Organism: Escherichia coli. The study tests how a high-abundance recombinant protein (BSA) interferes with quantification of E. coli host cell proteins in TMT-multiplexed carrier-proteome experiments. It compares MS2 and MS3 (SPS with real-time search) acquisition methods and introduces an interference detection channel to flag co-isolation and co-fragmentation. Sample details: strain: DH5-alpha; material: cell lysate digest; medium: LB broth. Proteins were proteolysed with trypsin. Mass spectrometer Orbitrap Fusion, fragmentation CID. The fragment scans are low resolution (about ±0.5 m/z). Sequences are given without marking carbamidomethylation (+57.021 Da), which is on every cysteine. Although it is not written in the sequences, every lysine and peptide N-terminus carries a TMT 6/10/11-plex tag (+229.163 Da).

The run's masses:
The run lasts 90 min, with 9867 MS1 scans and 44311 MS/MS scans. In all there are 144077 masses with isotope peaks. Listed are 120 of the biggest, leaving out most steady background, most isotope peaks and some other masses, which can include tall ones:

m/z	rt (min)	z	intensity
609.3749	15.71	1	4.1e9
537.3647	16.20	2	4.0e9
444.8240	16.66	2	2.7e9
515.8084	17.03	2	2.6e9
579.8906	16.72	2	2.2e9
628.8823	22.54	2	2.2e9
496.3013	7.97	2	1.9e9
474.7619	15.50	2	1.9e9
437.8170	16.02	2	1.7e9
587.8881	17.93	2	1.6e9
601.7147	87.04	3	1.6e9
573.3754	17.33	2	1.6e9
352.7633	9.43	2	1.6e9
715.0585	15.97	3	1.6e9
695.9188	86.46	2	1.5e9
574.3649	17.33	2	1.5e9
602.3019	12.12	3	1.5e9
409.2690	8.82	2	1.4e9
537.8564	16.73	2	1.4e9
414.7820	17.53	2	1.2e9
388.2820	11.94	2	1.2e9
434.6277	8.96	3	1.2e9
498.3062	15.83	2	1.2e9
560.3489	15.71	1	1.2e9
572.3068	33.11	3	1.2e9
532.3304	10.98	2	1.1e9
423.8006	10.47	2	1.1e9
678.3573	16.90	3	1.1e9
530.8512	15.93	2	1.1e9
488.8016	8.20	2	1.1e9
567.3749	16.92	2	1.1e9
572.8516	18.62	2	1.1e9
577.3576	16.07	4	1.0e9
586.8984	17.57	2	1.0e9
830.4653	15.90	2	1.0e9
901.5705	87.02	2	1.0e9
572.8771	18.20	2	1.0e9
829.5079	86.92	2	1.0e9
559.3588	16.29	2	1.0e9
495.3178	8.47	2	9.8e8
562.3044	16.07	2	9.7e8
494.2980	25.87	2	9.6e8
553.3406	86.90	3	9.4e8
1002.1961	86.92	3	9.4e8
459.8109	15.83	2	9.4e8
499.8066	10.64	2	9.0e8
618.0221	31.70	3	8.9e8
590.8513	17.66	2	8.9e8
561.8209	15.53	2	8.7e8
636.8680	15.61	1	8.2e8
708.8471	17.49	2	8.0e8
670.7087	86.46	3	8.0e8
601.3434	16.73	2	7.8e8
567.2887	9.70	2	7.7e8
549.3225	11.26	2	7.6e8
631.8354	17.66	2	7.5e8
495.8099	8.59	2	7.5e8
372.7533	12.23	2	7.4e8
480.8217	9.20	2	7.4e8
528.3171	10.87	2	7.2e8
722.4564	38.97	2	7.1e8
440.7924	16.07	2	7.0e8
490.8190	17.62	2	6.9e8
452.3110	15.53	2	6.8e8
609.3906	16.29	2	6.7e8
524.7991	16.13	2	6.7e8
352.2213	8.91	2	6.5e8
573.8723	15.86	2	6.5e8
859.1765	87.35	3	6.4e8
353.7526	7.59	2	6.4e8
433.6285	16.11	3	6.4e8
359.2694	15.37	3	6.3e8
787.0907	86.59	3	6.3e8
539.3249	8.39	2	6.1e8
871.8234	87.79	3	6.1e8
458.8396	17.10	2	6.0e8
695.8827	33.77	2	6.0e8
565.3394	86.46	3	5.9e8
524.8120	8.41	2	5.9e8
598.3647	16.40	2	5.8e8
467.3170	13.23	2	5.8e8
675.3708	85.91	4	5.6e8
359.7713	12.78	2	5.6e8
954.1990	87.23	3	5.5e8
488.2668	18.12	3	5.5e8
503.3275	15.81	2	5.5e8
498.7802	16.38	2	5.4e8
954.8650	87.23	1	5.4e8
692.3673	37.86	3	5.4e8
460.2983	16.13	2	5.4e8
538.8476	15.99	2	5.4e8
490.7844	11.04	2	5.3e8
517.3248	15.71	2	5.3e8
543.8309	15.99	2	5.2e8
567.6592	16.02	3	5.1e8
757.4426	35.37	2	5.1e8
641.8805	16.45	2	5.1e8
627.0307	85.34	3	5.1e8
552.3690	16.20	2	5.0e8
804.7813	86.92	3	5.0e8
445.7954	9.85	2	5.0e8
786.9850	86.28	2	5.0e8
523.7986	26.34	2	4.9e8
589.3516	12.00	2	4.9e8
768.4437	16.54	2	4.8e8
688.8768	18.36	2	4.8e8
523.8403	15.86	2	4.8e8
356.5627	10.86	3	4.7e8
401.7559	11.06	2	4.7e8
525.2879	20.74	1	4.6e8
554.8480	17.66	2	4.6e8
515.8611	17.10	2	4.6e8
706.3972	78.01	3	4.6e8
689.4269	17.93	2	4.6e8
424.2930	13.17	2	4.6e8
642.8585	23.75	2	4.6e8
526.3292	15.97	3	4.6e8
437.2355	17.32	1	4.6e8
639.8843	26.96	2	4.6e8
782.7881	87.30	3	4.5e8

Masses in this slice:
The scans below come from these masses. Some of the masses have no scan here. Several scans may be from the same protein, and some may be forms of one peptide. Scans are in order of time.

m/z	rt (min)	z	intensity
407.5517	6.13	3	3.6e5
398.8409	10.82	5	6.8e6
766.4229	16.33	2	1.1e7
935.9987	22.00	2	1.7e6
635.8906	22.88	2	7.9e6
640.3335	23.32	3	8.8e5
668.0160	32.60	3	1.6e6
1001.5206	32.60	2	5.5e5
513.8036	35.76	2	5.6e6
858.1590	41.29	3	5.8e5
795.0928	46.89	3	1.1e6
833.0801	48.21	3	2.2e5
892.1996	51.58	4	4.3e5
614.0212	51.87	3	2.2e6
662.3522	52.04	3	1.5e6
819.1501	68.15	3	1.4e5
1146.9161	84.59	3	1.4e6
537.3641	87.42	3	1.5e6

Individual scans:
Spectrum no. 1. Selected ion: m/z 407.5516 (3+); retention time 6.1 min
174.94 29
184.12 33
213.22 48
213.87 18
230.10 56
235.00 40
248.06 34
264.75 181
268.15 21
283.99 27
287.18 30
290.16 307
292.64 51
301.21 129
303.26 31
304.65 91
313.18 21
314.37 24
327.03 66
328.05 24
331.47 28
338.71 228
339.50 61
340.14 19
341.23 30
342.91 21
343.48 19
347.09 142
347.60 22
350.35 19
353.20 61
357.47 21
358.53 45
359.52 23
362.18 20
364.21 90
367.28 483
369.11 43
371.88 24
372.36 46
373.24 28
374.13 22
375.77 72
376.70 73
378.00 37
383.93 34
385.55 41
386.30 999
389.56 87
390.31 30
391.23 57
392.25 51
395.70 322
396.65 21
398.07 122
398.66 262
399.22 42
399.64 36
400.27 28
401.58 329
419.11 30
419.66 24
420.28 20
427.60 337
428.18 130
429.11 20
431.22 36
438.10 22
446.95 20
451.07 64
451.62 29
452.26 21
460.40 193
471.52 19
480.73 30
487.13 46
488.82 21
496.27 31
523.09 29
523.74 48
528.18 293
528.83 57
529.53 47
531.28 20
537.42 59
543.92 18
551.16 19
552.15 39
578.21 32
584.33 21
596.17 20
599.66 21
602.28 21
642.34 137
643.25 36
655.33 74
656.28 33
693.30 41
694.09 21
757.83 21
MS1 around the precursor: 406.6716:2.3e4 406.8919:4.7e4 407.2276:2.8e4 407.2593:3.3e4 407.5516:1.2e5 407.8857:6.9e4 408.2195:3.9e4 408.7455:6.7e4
Best candidate: HPDNPQQR
Match confidence: secure
Other possibilities: none
Protein: Uncharacterized protein YciO (yciO, P0AFR4)
Peak assignments: 264.75 -> y4 2+, 290.16 -> b3 2+, 303.26 -> y2, 347.09 -> b4 2+, 367.28 -> b1, 395.70 -> b5 2+, 401.58 -> precursor-H2O 3+, 427.60 -> y7 2+, 431.22 -> y3, 528.18 -> y4, 642.34 -> y5, 643.25 -> y5 isotope, 693.30 -> b4

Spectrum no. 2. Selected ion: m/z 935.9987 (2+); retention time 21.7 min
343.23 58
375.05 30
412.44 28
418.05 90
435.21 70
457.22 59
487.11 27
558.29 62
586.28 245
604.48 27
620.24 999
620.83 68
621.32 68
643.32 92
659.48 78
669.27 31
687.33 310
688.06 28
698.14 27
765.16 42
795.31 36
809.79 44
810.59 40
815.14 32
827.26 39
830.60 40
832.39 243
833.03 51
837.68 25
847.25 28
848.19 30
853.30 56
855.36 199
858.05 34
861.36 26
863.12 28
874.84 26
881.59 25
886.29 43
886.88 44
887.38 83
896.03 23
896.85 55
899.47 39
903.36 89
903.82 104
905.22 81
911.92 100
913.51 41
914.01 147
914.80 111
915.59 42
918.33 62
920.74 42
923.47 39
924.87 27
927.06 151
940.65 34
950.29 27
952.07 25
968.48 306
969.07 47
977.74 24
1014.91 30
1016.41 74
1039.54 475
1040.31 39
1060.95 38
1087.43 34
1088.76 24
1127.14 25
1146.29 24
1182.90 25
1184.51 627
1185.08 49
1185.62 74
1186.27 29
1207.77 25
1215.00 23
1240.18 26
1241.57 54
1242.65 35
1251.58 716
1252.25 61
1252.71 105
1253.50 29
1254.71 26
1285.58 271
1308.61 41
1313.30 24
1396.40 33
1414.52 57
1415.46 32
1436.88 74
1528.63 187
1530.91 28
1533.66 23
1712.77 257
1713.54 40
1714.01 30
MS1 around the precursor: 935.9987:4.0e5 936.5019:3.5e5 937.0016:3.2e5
Best candidate: LNETPALAPDGQPYR
Match confidence: secure
Other possibilities: none
Protein: Aldose 1-epimerase (galM, P0A9C3)
Peak assignments: 343.23 -> b1, 418.05 -> y3-NH3, 435.21 -> y3, 457.22 -> b2, 558.29 -> a3, 586.28 -> b3, 620.24 -> y5, 643.32 -> y12 2+, 669.27 -> b4-H2O, 687.33 -> b4, 832.39 -> y7, 855.36 -> b6, 886.29 -> y8-NH3, 903.36 -> y8, 927.06 -> precursor-H2O 2+, 968.48 -> b7, 1016.41 -> y9, 1039.54 -> b8, 1087.43 -> y10, 1184.51 -> y11, 1251.58 -> b10, 1285.58 -> y12, 1308.61 -> b11, 1528.63 -> y14, 1533.66 -> b13

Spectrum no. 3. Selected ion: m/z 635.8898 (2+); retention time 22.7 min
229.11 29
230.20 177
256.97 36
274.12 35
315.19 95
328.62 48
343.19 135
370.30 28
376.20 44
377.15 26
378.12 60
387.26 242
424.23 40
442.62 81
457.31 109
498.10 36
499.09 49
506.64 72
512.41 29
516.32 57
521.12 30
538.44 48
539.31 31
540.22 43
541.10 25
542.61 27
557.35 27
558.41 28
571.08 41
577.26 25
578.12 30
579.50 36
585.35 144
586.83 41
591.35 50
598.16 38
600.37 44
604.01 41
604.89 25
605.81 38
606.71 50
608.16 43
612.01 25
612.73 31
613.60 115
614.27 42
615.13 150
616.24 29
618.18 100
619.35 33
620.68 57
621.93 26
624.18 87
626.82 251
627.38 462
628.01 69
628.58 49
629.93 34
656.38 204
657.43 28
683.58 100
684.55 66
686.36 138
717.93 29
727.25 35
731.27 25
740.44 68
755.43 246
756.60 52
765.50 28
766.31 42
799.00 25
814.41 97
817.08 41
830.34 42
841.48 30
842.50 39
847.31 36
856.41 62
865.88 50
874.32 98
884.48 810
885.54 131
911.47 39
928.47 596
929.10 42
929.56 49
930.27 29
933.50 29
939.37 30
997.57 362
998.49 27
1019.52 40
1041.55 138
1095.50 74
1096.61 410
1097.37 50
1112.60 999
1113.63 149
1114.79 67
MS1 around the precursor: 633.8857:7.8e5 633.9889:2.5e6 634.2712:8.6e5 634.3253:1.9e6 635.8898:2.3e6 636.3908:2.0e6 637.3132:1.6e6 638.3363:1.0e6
Best candidate: INQAVEIVR
Match confidence: secure
Other possibilities: none
Protein: Uncharacterized protein YciO (yciO, P0AFR4)
Peak assignments: 274.12 -> y2, 315.19 -> a1, 343.19 -> b1, 387.26 -> y3, 457.31 -> b2, 516.32 -> y4, 557.35 -> a3, 585.35 -> b3, 626.82 -> precursor-H2O 2+, 656.38 -> b4, 657.43 -> b4 isotope, 686.36 -> y6, 755.43 -> b5, 756.60 -> b5 isotope, 814.41 -> y7, 884.48 -> b6, 885.54 -> b6 isotope, 911.47 -> y8-NH3, 928.47 -> y8, 997.57 -> b7, 998.49 -> b7 isotope, 1096.61 -> b8

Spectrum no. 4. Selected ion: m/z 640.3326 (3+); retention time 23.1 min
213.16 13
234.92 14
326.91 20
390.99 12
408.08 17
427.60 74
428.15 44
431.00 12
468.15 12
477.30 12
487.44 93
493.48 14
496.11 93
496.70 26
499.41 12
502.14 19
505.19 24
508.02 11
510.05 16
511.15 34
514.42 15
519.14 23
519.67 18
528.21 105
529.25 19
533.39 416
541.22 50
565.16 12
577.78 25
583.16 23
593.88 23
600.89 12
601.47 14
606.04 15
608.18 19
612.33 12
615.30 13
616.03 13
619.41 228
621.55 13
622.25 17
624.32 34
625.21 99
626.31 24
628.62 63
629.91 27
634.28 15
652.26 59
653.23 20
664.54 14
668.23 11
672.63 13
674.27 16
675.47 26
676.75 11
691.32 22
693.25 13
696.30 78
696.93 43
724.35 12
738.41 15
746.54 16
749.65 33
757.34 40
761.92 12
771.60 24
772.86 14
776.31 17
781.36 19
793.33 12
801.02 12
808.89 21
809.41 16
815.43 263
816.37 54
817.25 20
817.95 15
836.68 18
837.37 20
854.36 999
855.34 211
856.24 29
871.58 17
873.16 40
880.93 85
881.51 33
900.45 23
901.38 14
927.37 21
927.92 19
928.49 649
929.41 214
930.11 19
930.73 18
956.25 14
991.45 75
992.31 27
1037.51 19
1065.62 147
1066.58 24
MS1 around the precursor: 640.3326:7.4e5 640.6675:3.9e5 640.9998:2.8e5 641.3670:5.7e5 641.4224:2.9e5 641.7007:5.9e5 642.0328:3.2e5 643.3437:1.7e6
Relative to scan 1, the neutral mass is about 698.34 Da heavier. Recurring here: scan 1's y4 and y7 2+. Moved by the same mass, divided by the ion's charge: that scan's b1 to 1065.62 (b6 here), b4 2+ to 696.30 (b9 2+ here).
Best candidate: QFFYIHPDNPQQR
Match confidence: secure
Other possibilities: none
Protein: Uncharacterized protein YciO (yciO, P0AFR4)
Peak assignments: 427.60 -> y7 2+, 487.44 -> y8-H2O 2+, 496.11 -> y8 2+, 505.19 -> b2, 528.21 -> y4, 529.25 -> y4 isotope, 533.39 -> b6 2+, 625.21 -> y5-NH3 or y10-H2O 2+, 652.26 -> b3, 653.23 -> b3 isotope, 696.30 -> b9 2+, 757.34 -> y6, 808.89 -> b11 2+, 815.43 -> b4, 816.37 -> b4 isotope, 837.37 -> y7-NH3, 854.36 -> y7, 855.34 -> y7 isotope, 873.16 -> b12 2+, 900.45 -> a5, 928.49 -> b5, 929.41 -> b5 isotope, 991.45 -> y8, 992.31 -> y8 isotope, 1065.62 -> b6, 1066.58 -> b6 isotope

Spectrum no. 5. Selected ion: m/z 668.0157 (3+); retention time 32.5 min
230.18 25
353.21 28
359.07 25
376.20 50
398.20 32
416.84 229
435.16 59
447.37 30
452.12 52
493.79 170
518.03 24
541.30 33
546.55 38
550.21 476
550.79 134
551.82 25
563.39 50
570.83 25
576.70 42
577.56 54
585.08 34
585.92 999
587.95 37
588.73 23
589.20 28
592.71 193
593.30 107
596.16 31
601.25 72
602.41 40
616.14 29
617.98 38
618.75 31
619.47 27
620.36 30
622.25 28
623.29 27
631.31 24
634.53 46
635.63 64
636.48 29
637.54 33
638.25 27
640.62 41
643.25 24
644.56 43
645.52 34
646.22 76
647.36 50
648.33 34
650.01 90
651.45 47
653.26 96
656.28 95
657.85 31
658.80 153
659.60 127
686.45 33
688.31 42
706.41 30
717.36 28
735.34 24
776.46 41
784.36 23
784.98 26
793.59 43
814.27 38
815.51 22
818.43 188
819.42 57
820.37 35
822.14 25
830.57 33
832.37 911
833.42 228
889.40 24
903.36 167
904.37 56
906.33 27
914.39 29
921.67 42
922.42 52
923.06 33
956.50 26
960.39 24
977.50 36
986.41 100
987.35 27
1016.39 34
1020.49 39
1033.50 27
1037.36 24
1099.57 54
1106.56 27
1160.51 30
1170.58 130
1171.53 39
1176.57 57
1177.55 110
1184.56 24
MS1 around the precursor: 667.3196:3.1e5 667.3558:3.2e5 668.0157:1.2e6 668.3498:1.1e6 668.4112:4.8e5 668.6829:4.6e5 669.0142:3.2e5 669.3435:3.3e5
Against scan 2, this peptide measures about 131.04 Da heavier. The peaks in common include that scan's y3, y7, y8, y9, y11 and y12 2+. Moved by the same mass: that scan's b3 to 717.36 (b4 here), b4 to 818.43 (b5 here), b6 to 986.41 (b7 here), b7 to 1099.57 (b8 here), b8 to 1170.58 (b9 here).
Best candidate: MLNETPALAPDGQPYR
Match confidence: secure
Other possibilities: none
Protein: Aldose 1-epimerase (galM, P0A9C3)
Peak assignments: 416.84 -> y7 2+, 435.16 -> y3, 452.12 -> y8 2+, 493.79 -> b7 2+, 550.21 -> b8 2+, 585.92 -> b9 2+, 592.71 -> y11 2+, 643.25 -> y12 2+, 717.36 -> b4, 735.34 -> y6, 818.43 -> b5, 819.42 -> b5 isotope, 832.37 -> y7, 833.42 -> y7 isotope, 903.36 -> y8, 904.37 -> y8 isotope, 986.41 -> b7, 987.35 -> b7 isotope, 1016.39 -> y9, 1099.57 -> b8, 1170.58 -> b9, 1171.53 -> b9 isotope, 1184.56 -> y11

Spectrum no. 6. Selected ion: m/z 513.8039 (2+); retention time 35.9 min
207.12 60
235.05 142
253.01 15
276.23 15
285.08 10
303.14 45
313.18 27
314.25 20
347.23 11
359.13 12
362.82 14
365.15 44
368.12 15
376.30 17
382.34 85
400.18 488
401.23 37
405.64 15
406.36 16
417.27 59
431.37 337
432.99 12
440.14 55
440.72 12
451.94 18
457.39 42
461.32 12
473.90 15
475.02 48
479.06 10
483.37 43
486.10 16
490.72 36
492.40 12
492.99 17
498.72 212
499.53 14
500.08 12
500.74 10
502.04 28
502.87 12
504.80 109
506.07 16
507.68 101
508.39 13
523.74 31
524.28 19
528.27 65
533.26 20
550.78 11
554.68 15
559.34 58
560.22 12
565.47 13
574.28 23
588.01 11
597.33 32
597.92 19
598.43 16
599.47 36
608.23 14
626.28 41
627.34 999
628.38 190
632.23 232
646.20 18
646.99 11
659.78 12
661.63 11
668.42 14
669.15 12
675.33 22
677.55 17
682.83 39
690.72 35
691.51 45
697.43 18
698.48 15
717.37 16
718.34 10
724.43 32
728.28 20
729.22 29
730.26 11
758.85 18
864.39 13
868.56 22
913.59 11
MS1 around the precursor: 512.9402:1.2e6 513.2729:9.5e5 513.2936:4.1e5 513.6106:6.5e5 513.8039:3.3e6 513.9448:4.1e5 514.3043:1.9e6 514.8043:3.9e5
Best candidate: ANLVPHF
Match confidence: favoured
Other possibilities: none
Protein: Ribosome maturation factor RimP (rimP, P0A8B0), if the peptide is right
Peak assignments: 303.14 -> y2, 382.34 -> y3-H2O, 400.18 -> y3, 401.23 -> y3 isotope, 431.37 -> b6 2+, 504.80 -> precursor-H2O 2+, 528.27 -> b3, 599.47 -> a4, 627.34 -> b4, 628.38 -> b4 isotope, 724.43 -> b5

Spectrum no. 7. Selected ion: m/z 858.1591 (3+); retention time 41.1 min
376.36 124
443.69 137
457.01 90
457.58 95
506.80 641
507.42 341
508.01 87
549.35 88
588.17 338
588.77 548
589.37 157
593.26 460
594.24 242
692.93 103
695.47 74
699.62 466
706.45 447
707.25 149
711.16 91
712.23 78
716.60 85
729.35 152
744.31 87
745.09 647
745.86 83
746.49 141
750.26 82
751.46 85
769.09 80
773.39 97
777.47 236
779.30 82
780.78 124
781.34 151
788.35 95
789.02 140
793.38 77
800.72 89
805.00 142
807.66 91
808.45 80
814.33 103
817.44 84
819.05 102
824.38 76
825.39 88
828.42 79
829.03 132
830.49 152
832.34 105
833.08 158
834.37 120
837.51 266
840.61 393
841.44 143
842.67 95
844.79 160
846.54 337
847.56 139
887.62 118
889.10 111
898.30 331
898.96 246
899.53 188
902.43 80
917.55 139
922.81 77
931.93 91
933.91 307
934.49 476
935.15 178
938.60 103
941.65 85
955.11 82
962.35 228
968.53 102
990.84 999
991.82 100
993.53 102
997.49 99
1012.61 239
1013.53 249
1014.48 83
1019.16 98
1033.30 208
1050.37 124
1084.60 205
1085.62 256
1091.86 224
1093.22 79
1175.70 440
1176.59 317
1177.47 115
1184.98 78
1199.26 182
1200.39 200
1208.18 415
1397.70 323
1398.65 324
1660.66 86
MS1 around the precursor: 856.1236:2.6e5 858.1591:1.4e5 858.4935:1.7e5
Best candidate: KGGVIVYPTDSGYALGCK
Match confidence: secure
Other possibilities: none
Protein: Uncharacterized protein YciO (yciO, P0AFR4)
Peak assignments: 376.36 -> y1, 506.80 -> b6 2+, 588.77 -> b7 2+, 593.26 -> y3, 699.62 -> y11 2+, 706.45 -> y4, 745.09 -> b10 2+, 777.47 -> y5, 781.34 -> y12 2+, 788.35 -> b11 2+, 817.44 -> b12 2+, 830.49 -> y13 2+, 898.30 -> b13 2+, 934.49 -> b14 2+, 990.84 -> b15 2+, 993.53 -> y17 2+, 997.49 -> y7, 1012.61 -> b6, 1019.16 -> b16 2+, 1084.60 -> y8, 1175.70 -> b7, 1176.59 -> b7 isotope, 1397.70 -> y11, 1398.65 -> y11 isotope

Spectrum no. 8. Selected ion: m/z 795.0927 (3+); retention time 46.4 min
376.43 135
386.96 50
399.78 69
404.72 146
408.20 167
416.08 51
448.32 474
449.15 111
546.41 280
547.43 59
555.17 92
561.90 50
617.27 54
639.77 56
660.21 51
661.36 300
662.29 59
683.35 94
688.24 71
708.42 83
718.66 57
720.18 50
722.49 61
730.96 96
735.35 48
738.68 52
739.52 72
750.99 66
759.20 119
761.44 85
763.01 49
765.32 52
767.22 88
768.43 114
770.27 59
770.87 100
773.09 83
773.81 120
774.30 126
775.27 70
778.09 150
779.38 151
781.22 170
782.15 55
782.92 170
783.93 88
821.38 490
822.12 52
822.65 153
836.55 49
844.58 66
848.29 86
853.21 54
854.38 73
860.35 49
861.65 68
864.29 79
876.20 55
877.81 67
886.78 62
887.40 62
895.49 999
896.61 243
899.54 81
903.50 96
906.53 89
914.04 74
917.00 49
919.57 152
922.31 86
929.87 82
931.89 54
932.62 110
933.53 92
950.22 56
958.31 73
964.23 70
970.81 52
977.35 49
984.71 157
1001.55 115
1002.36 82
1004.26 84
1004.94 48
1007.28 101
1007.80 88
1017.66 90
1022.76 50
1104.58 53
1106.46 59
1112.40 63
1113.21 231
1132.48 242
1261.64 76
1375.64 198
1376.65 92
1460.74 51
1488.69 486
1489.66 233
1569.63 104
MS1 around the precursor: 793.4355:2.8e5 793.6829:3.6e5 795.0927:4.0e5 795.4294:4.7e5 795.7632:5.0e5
Best candidate: ADEYLPVDEGGIPHDGLK
Match confidence: secure
Other possibilities: none
Protein: Aldose 1-epimerase (galM, P0A9C3)
Peak assignments: 399.78 -> y5 2+, 416.08 -> b2, 448.32 -> y6 2+, 546.41 -> y3, 547.43 -> y3 isotope, 561.90 -> y9 2+, 661.36 -> y4, 662.29 -> y4 isotope, 708.42 -> b4, 821.38 -> b5, 895.49 -> y6, 896.61 -> y6 isotope, 919.57 -> b15 2+, 984.71 -> y16 2+, 1017.66 -> b7, 1132.48 -> b8, 1261.64 -> b9, 1375.64 -> b11, 1376.65 -> b11 isotope, 1488.69 -> b12, 1489.66 -> b12 isotope

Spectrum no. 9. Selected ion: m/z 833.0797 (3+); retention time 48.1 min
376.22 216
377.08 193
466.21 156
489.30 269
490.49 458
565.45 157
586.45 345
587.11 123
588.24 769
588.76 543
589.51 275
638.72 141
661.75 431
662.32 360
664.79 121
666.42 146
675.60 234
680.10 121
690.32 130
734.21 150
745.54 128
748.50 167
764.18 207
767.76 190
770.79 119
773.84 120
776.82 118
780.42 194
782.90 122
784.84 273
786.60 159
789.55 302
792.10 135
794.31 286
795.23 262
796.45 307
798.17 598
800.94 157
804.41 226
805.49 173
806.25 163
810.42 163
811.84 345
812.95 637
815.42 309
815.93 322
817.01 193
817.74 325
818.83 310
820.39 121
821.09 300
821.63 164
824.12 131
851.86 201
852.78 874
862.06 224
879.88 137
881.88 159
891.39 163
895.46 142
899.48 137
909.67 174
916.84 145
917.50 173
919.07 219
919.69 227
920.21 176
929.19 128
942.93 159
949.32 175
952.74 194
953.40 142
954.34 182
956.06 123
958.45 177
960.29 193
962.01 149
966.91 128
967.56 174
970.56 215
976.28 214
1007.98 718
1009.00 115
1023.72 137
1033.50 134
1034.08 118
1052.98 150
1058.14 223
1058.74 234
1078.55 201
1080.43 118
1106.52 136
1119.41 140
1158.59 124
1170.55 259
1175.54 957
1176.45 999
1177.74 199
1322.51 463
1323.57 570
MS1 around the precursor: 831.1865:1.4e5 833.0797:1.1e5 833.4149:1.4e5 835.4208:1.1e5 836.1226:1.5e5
Best candidate: ALSSDDGDQGFPGNLGATVQYR
Match confidence: secure
Other possibilities: none
Protein: Aldose 1-epimerase (galM, P0A9C3)
Peak assignments: 466.21 -> y3, 588.76 -> y11 2+, 661.75 -> y12 2+ or b11 2+, 666.42 -> y5, 690.32 -> y13 2+, 794.31 -> y7, 811.84 -> y15 2+, 852.78 -> b15 2+, 966.91 -> b18 2+, 1078.55 -> y10, 1080.43 -> b20 2+, 1175.54 -> y11 or b10, 1322.51 -> y12 or b11

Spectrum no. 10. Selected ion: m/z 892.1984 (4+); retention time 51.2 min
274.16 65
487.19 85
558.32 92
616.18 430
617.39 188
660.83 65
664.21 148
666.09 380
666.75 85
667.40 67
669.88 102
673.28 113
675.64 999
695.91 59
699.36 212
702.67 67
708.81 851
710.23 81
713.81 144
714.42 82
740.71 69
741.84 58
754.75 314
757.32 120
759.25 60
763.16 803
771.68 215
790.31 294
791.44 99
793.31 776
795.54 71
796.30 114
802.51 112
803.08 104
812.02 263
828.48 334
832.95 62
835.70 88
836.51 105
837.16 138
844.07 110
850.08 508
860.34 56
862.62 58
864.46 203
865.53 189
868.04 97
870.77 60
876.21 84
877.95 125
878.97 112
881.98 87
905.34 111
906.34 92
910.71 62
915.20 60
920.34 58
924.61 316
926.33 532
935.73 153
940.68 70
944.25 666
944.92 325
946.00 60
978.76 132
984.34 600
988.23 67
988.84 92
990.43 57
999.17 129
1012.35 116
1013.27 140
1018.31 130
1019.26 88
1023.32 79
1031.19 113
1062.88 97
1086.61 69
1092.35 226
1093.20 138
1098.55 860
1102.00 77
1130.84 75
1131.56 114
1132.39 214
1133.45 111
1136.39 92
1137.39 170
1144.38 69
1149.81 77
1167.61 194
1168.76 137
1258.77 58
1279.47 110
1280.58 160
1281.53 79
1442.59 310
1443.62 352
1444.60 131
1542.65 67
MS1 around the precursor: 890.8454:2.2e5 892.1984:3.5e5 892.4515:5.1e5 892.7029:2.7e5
Best candidate: ATVDKPCPVNMTNHVYFN(deam)LDGEQSDVR
Match confidence: favoured
Other possibilities: ATVDKPCPVNMTN(deam)HVYFNLDGEQSDVR, outside chance; ATVDKPCPVNMTNHVYFNLDGEQSDVR isolated at M+1, outside chance; ATVDKPCPVNMTNHVYFNLDGEQ(deam)SDVR, outside chance
Protein: Aldose 1-epimerase (galM, P0A9C3)
Peak assignments, taking the likeliest candidate: 274.16 -> y2, 487.19 -> b5 2+, 616.18 -> b4 or b7 2+, 675.64 -> b14 3+, 790.31 -> y7, 791.44 -> y7 isotope, 812.02 -> b17 3+, 832.95 -> y21 3+, 836.51 -> b11 2+, 850.08 -> b18 3+, 905.34 -> y8, 926.33 -> b20 3+, 944.25 -> b13 2+, 984.34 -> y23 3+, 1012.35 -> b14 2+, 1018.31 -> y9, 1019.26 -> y9 isotope, 1098.55 -> b25 3+, 1280.58 -> y11, 1281.53 -> y11 isotope, 1443.62 -> y12, 1444.60 -> y12 isotope, 1542.65 -> y13

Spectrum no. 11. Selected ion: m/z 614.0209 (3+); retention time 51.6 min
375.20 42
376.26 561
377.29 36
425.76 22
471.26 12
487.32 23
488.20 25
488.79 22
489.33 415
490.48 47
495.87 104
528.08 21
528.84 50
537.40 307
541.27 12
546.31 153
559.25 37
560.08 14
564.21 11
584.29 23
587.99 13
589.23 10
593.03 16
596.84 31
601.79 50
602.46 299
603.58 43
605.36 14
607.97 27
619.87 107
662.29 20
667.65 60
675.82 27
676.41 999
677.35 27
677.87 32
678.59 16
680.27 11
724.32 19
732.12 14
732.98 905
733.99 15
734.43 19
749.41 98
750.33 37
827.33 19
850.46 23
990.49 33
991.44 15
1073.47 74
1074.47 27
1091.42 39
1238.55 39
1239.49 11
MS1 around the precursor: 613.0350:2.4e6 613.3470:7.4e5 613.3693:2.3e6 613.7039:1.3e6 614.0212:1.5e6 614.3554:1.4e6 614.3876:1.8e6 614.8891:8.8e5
Best candidate: NNTPGNYTFILK
Match confidence: secure
Other possibilities: none
Protein: Uncharacterized protein YciO (yciO, P0AFR4)
Peak assignments: 375.20 -> y4 2+, 376.26 -> y1, 377.29 -> y1 isotope, 425.76 -> y5 2+, 489.33 -> y2, 490.48 -> y2 isotope, 495.87 -> b7 2+, 537.40 -> b8-H2O 2+, 546.31 -> b8 2+, 559.25 -> b3, 560.08 -> b3 isotope, 602.46 -> y3, 603.58 -> y3 isotope, 619.87 -> b9 2+, 676.41 -> b10 2+, 732.98 -> b11 2+, 749.41 -> y4 or y11 2+, 850.46 -> y5, 990.49 -> b7, 991.44 -> b7 isotope, 1073.47 -> b8-H2O, 1091.42 -> b8, 1238.55 -> b9, 1239.49 -> b9 isotope

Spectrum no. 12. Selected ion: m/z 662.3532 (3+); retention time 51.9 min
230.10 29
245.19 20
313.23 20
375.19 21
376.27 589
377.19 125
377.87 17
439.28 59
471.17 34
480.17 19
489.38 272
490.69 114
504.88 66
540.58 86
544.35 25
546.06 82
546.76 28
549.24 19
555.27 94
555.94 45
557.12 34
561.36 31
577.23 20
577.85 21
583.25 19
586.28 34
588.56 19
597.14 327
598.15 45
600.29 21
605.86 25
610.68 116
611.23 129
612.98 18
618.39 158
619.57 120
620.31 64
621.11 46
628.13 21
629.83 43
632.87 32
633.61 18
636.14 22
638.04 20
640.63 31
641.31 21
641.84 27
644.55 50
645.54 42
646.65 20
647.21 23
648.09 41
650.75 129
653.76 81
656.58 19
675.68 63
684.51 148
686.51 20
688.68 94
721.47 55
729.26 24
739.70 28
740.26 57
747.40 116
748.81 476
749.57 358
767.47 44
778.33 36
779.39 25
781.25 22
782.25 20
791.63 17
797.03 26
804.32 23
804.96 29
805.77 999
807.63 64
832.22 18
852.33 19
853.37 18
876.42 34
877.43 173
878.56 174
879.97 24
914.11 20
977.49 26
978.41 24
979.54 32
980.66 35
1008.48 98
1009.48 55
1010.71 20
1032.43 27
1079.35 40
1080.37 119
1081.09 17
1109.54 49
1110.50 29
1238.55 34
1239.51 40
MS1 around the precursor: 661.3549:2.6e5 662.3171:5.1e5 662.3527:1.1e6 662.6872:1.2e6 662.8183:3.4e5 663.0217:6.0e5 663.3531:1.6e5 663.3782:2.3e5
Best candidate: ADTGFGVMTEEELK
Match confidence: secure
Other possibilities: none
Protein: Bifunctional protein HldE (hldE, Q7AAQ7)
Peak assignments: 245.19 -> y2 2+, 376.27 -> y1, 377.19 -> y1 isotope, 489.38 -> y2, 504.88 -> b8 2+, 555.27 -> b9 2+ or y7 2+, 610.68 -> b10-H2O 2+, 618.39 -> y3, 632.87 -> y9 2+, 684.51 -> b11 2+, 721.47 -> b5, 747.40 -> y4, 748.81 -> b12 2+, 778.33 -> b6, 805.77 -> b13 2+, 876.42 -> y5, 877.43 -> b7, 977.49 -> y6, 1008.48 -> b8, 1009.48 -> b8 isotope, 1109.54 -> b9, 1110.50 -> b9 isotope, 1238.55 -> b10

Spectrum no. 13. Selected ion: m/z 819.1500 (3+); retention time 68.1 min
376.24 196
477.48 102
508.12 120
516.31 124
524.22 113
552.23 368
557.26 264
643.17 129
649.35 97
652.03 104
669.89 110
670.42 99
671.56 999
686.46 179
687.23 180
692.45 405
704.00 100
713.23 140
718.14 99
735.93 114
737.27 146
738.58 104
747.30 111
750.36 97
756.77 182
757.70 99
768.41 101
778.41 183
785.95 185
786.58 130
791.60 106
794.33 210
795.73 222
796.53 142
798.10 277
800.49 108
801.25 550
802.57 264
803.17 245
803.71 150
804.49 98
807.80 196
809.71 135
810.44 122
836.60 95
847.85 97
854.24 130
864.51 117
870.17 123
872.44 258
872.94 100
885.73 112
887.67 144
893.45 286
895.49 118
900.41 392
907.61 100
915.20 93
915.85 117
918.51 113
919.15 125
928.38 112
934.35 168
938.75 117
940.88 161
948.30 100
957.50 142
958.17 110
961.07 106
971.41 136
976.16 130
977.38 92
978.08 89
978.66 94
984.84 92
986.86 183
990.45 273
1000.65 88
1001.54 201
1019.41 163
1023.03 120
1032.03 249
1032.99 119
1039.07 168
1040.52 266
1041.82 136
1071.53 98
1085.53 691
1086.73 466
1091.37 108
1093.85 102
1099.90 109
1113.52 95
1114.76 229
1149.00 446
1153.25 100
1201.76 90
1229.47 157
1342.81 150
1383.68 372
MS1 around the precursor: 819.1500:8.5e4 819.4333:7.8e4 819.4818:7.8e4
Best candidate: QKPTTVIDLTDDTPVVVR
Match confidence: secure
Other possibilities: none
Protein: Uncharacterized protein YciO (yciO, P0AFR4)
Peak assignments: 508.12 -> b5 2+, 670.42 -> y6, 671.56 -> b8 2+, 900.41 -> y8, 1001.54 -> y9, 1114.76 -> y10, 1342.81 -> y12

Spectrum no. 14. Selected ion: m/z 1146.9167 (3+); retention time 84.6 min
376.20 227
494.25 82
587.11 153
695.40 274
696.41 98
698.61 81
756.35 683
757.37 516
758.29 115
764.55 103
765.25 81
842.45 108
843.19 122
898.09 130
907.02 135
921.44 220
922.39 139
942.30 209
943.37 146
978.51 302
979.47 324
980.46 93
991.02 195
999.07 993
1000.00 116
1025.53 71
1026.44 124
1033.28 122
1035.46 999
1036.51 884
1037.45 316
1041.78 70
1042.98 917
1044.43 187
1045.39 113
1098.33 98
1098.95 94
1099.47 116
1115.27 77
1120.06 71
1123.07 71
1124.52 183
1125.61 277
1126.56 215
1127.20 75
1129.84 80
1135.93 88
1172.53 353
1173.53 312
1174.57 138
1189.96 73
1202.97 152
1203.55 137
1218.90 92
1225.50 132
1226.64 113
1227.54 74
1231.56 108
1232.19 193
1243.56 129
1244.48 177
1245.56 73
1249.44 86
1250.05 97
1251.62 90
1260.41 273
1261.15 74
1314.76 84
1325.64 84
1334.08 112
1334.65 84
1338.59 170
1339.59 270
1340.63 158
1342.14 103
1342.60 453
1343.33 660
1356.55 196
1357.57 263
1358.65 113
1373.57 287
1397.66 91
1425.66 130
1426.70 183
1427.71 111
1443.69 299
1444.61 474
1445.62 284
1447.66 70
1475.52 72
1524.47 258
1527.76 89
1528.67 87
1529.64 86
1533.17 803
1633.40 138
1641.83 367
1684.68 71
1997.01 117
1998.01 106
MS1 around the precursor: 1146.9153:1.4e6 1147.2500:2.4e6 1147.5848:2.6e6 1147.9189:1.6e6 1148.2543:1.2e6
Best candidate: YTFDGETVTLSPSQGVNQLHGGPEGFDK
Match confidence: secure
Other possibilities: none
Protein: Aldose 1-epimerase (galM, P0A9C3)
Peak assignments: 376.20 -> y1, 494.25 -> b2, 695.40 -> y4, 696.41 -> y4 isotope, 756.35 -> b4, 764.55 -> y12 2+, 842.45 -> y14 2+, 898.09 -> b15-H2O 2+ or y15-NH3 2+, 921.44 -> y6, 922.39 -> y6 isotope, 942.30 -> b6, 943.37 -> b6 isotope, 978.51 -> y7, 1025.53 -> b7-H2O, 1035.46 -> y8, 1041.78 -> y18 2+, 1098.95 -> y19 2+, 1124.52 -> b8-H2O, 1172.53 -> y9, 1173.53 -> y9 isotope, 1225.50 -> b9-H2O, 1226.64 -> b9-H2O isotope, 1231.56 -> b21 2+, 1243.56 -> b9, 1249.44 -> y22 2+, 1338.59 -> b10-H2O, 1342.60 -> y24 2+, 1356.55 -> b10, 1425.66 -> b11-H2O, 1443.69 -> b11, 1527.76 -> y12, 1528.67 -> y12 isotope

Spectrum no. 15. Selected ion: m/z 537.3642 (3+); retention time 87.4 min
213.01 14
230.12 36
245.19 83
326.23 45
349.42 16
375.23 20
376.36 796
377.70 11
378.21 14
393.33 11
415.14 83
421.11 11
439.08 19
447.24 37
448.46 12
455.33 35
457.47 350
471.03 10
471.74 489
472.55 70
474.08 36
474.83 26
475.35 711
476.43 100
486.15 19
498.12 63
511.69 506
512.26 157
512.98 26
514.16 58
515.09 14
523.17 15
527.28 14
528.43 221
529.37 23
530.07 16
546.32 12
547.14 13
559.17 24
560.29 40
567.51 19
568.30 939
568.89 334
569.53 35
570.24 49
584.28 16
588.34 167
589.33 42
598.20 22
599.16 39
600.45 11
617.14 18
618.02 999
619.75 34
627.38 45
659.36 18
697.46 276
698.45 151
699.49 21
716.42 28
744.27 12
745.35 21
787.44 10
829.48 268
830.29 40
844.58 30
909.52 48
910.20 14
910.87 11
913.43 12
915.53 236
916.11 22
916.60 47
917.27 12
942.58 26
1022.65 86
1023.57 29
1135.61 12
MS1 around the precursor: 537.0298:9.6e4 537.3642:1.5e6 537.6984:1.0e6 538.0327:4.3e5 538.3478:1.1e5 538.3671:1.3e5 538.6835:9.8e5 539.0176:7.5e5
Best candidate: IAGILPDLLVK
Match confidence: secure
Other possibilities: none
Protein: Bifunctional protein HldE (hldE, Q7AAQ7)
Peak assignments: 376.36 -> y1, 455.33 -> b7 2+, 457.47 -> y6 2+, 475.35 -> y2, 476.43 -> y2 isotope, 511.69 -> b8 2+, 568.30 -> b9 2+, 588.34 -> y3, 589.33 -> y3 isotope, 599.16 -> y9 2+, 618.02 -> b10 2+, 697.46 -> b5, 698.45 -> b5 isotope, 909.52 -> b7, 1022.65 -> b8, 1023.57 -> b8 isotope

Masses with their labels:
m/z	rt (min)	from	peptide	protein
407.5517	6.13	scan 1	HPDNPQQR	yciO
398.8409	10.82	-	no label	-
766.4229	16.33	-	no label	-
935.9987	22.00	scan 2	LNETPALAPDGQPYR	galM
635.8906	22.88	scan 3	INQAVEIVR	yciO
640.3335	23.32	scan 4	QFFYIHPDNPQQR	yciO
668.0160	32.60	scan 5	MLNETPALAPDGQPYR	galM
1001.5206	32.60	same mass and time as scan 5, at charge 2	MLNETPALAPDGQPYR	galM
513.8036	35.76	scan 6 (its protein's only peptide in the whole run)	ANLVPHF (uncertain)	rimP, if the peptide is right (rests on one peptide)
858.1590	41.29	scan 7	KGGVIVYPTDSGYALGCK	yciO
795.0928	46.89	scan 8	ADEYLPVDEGGIPHDGLK	galM
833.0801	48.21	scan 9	ALSSDDGDQGFPGNLGATVQYR	galM
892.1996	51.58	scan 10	ATVDKPCPVNMTNHVYFN(deam)LDGEQSDVR (modification uncertain)	galM
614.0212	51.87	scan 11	NNTPGNYTFILK	yciO
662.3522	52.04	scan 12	ADTGFGVMTEEELK	hldE
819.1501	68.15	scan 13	QKPTTVIDLTDDTPVVVR	yciO
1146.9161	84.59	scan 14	YTFDGETVTLSPSQGVNQLHGGPEGFDK	galM
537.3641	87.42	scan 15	IAGILPDLLVK	hldE

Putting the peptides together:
- Scans 1, 3, 4, 7, 11 and 13: 6 peptides of Uncharacterized protein YciO (yciO, P0AFR4). These scans cover residues 3-15, 17-43, 91-102 and 179-196 of its 206 residues.
- Scans 2, 5, 8, 9, 10 and 14: 6 peptides of Aldose 1-epimerase (galM, P0A9C3). These scans cover residues 1-16, 85-112, 128-149, 162-188 and 196-213 of its 346 residues.
- Scans 12 and 15: 2 peptides of Bifunctional protein HldE (hldE, Q7AAQ7). These scans cover residues 316-329 and 421-431 of its 477 residues.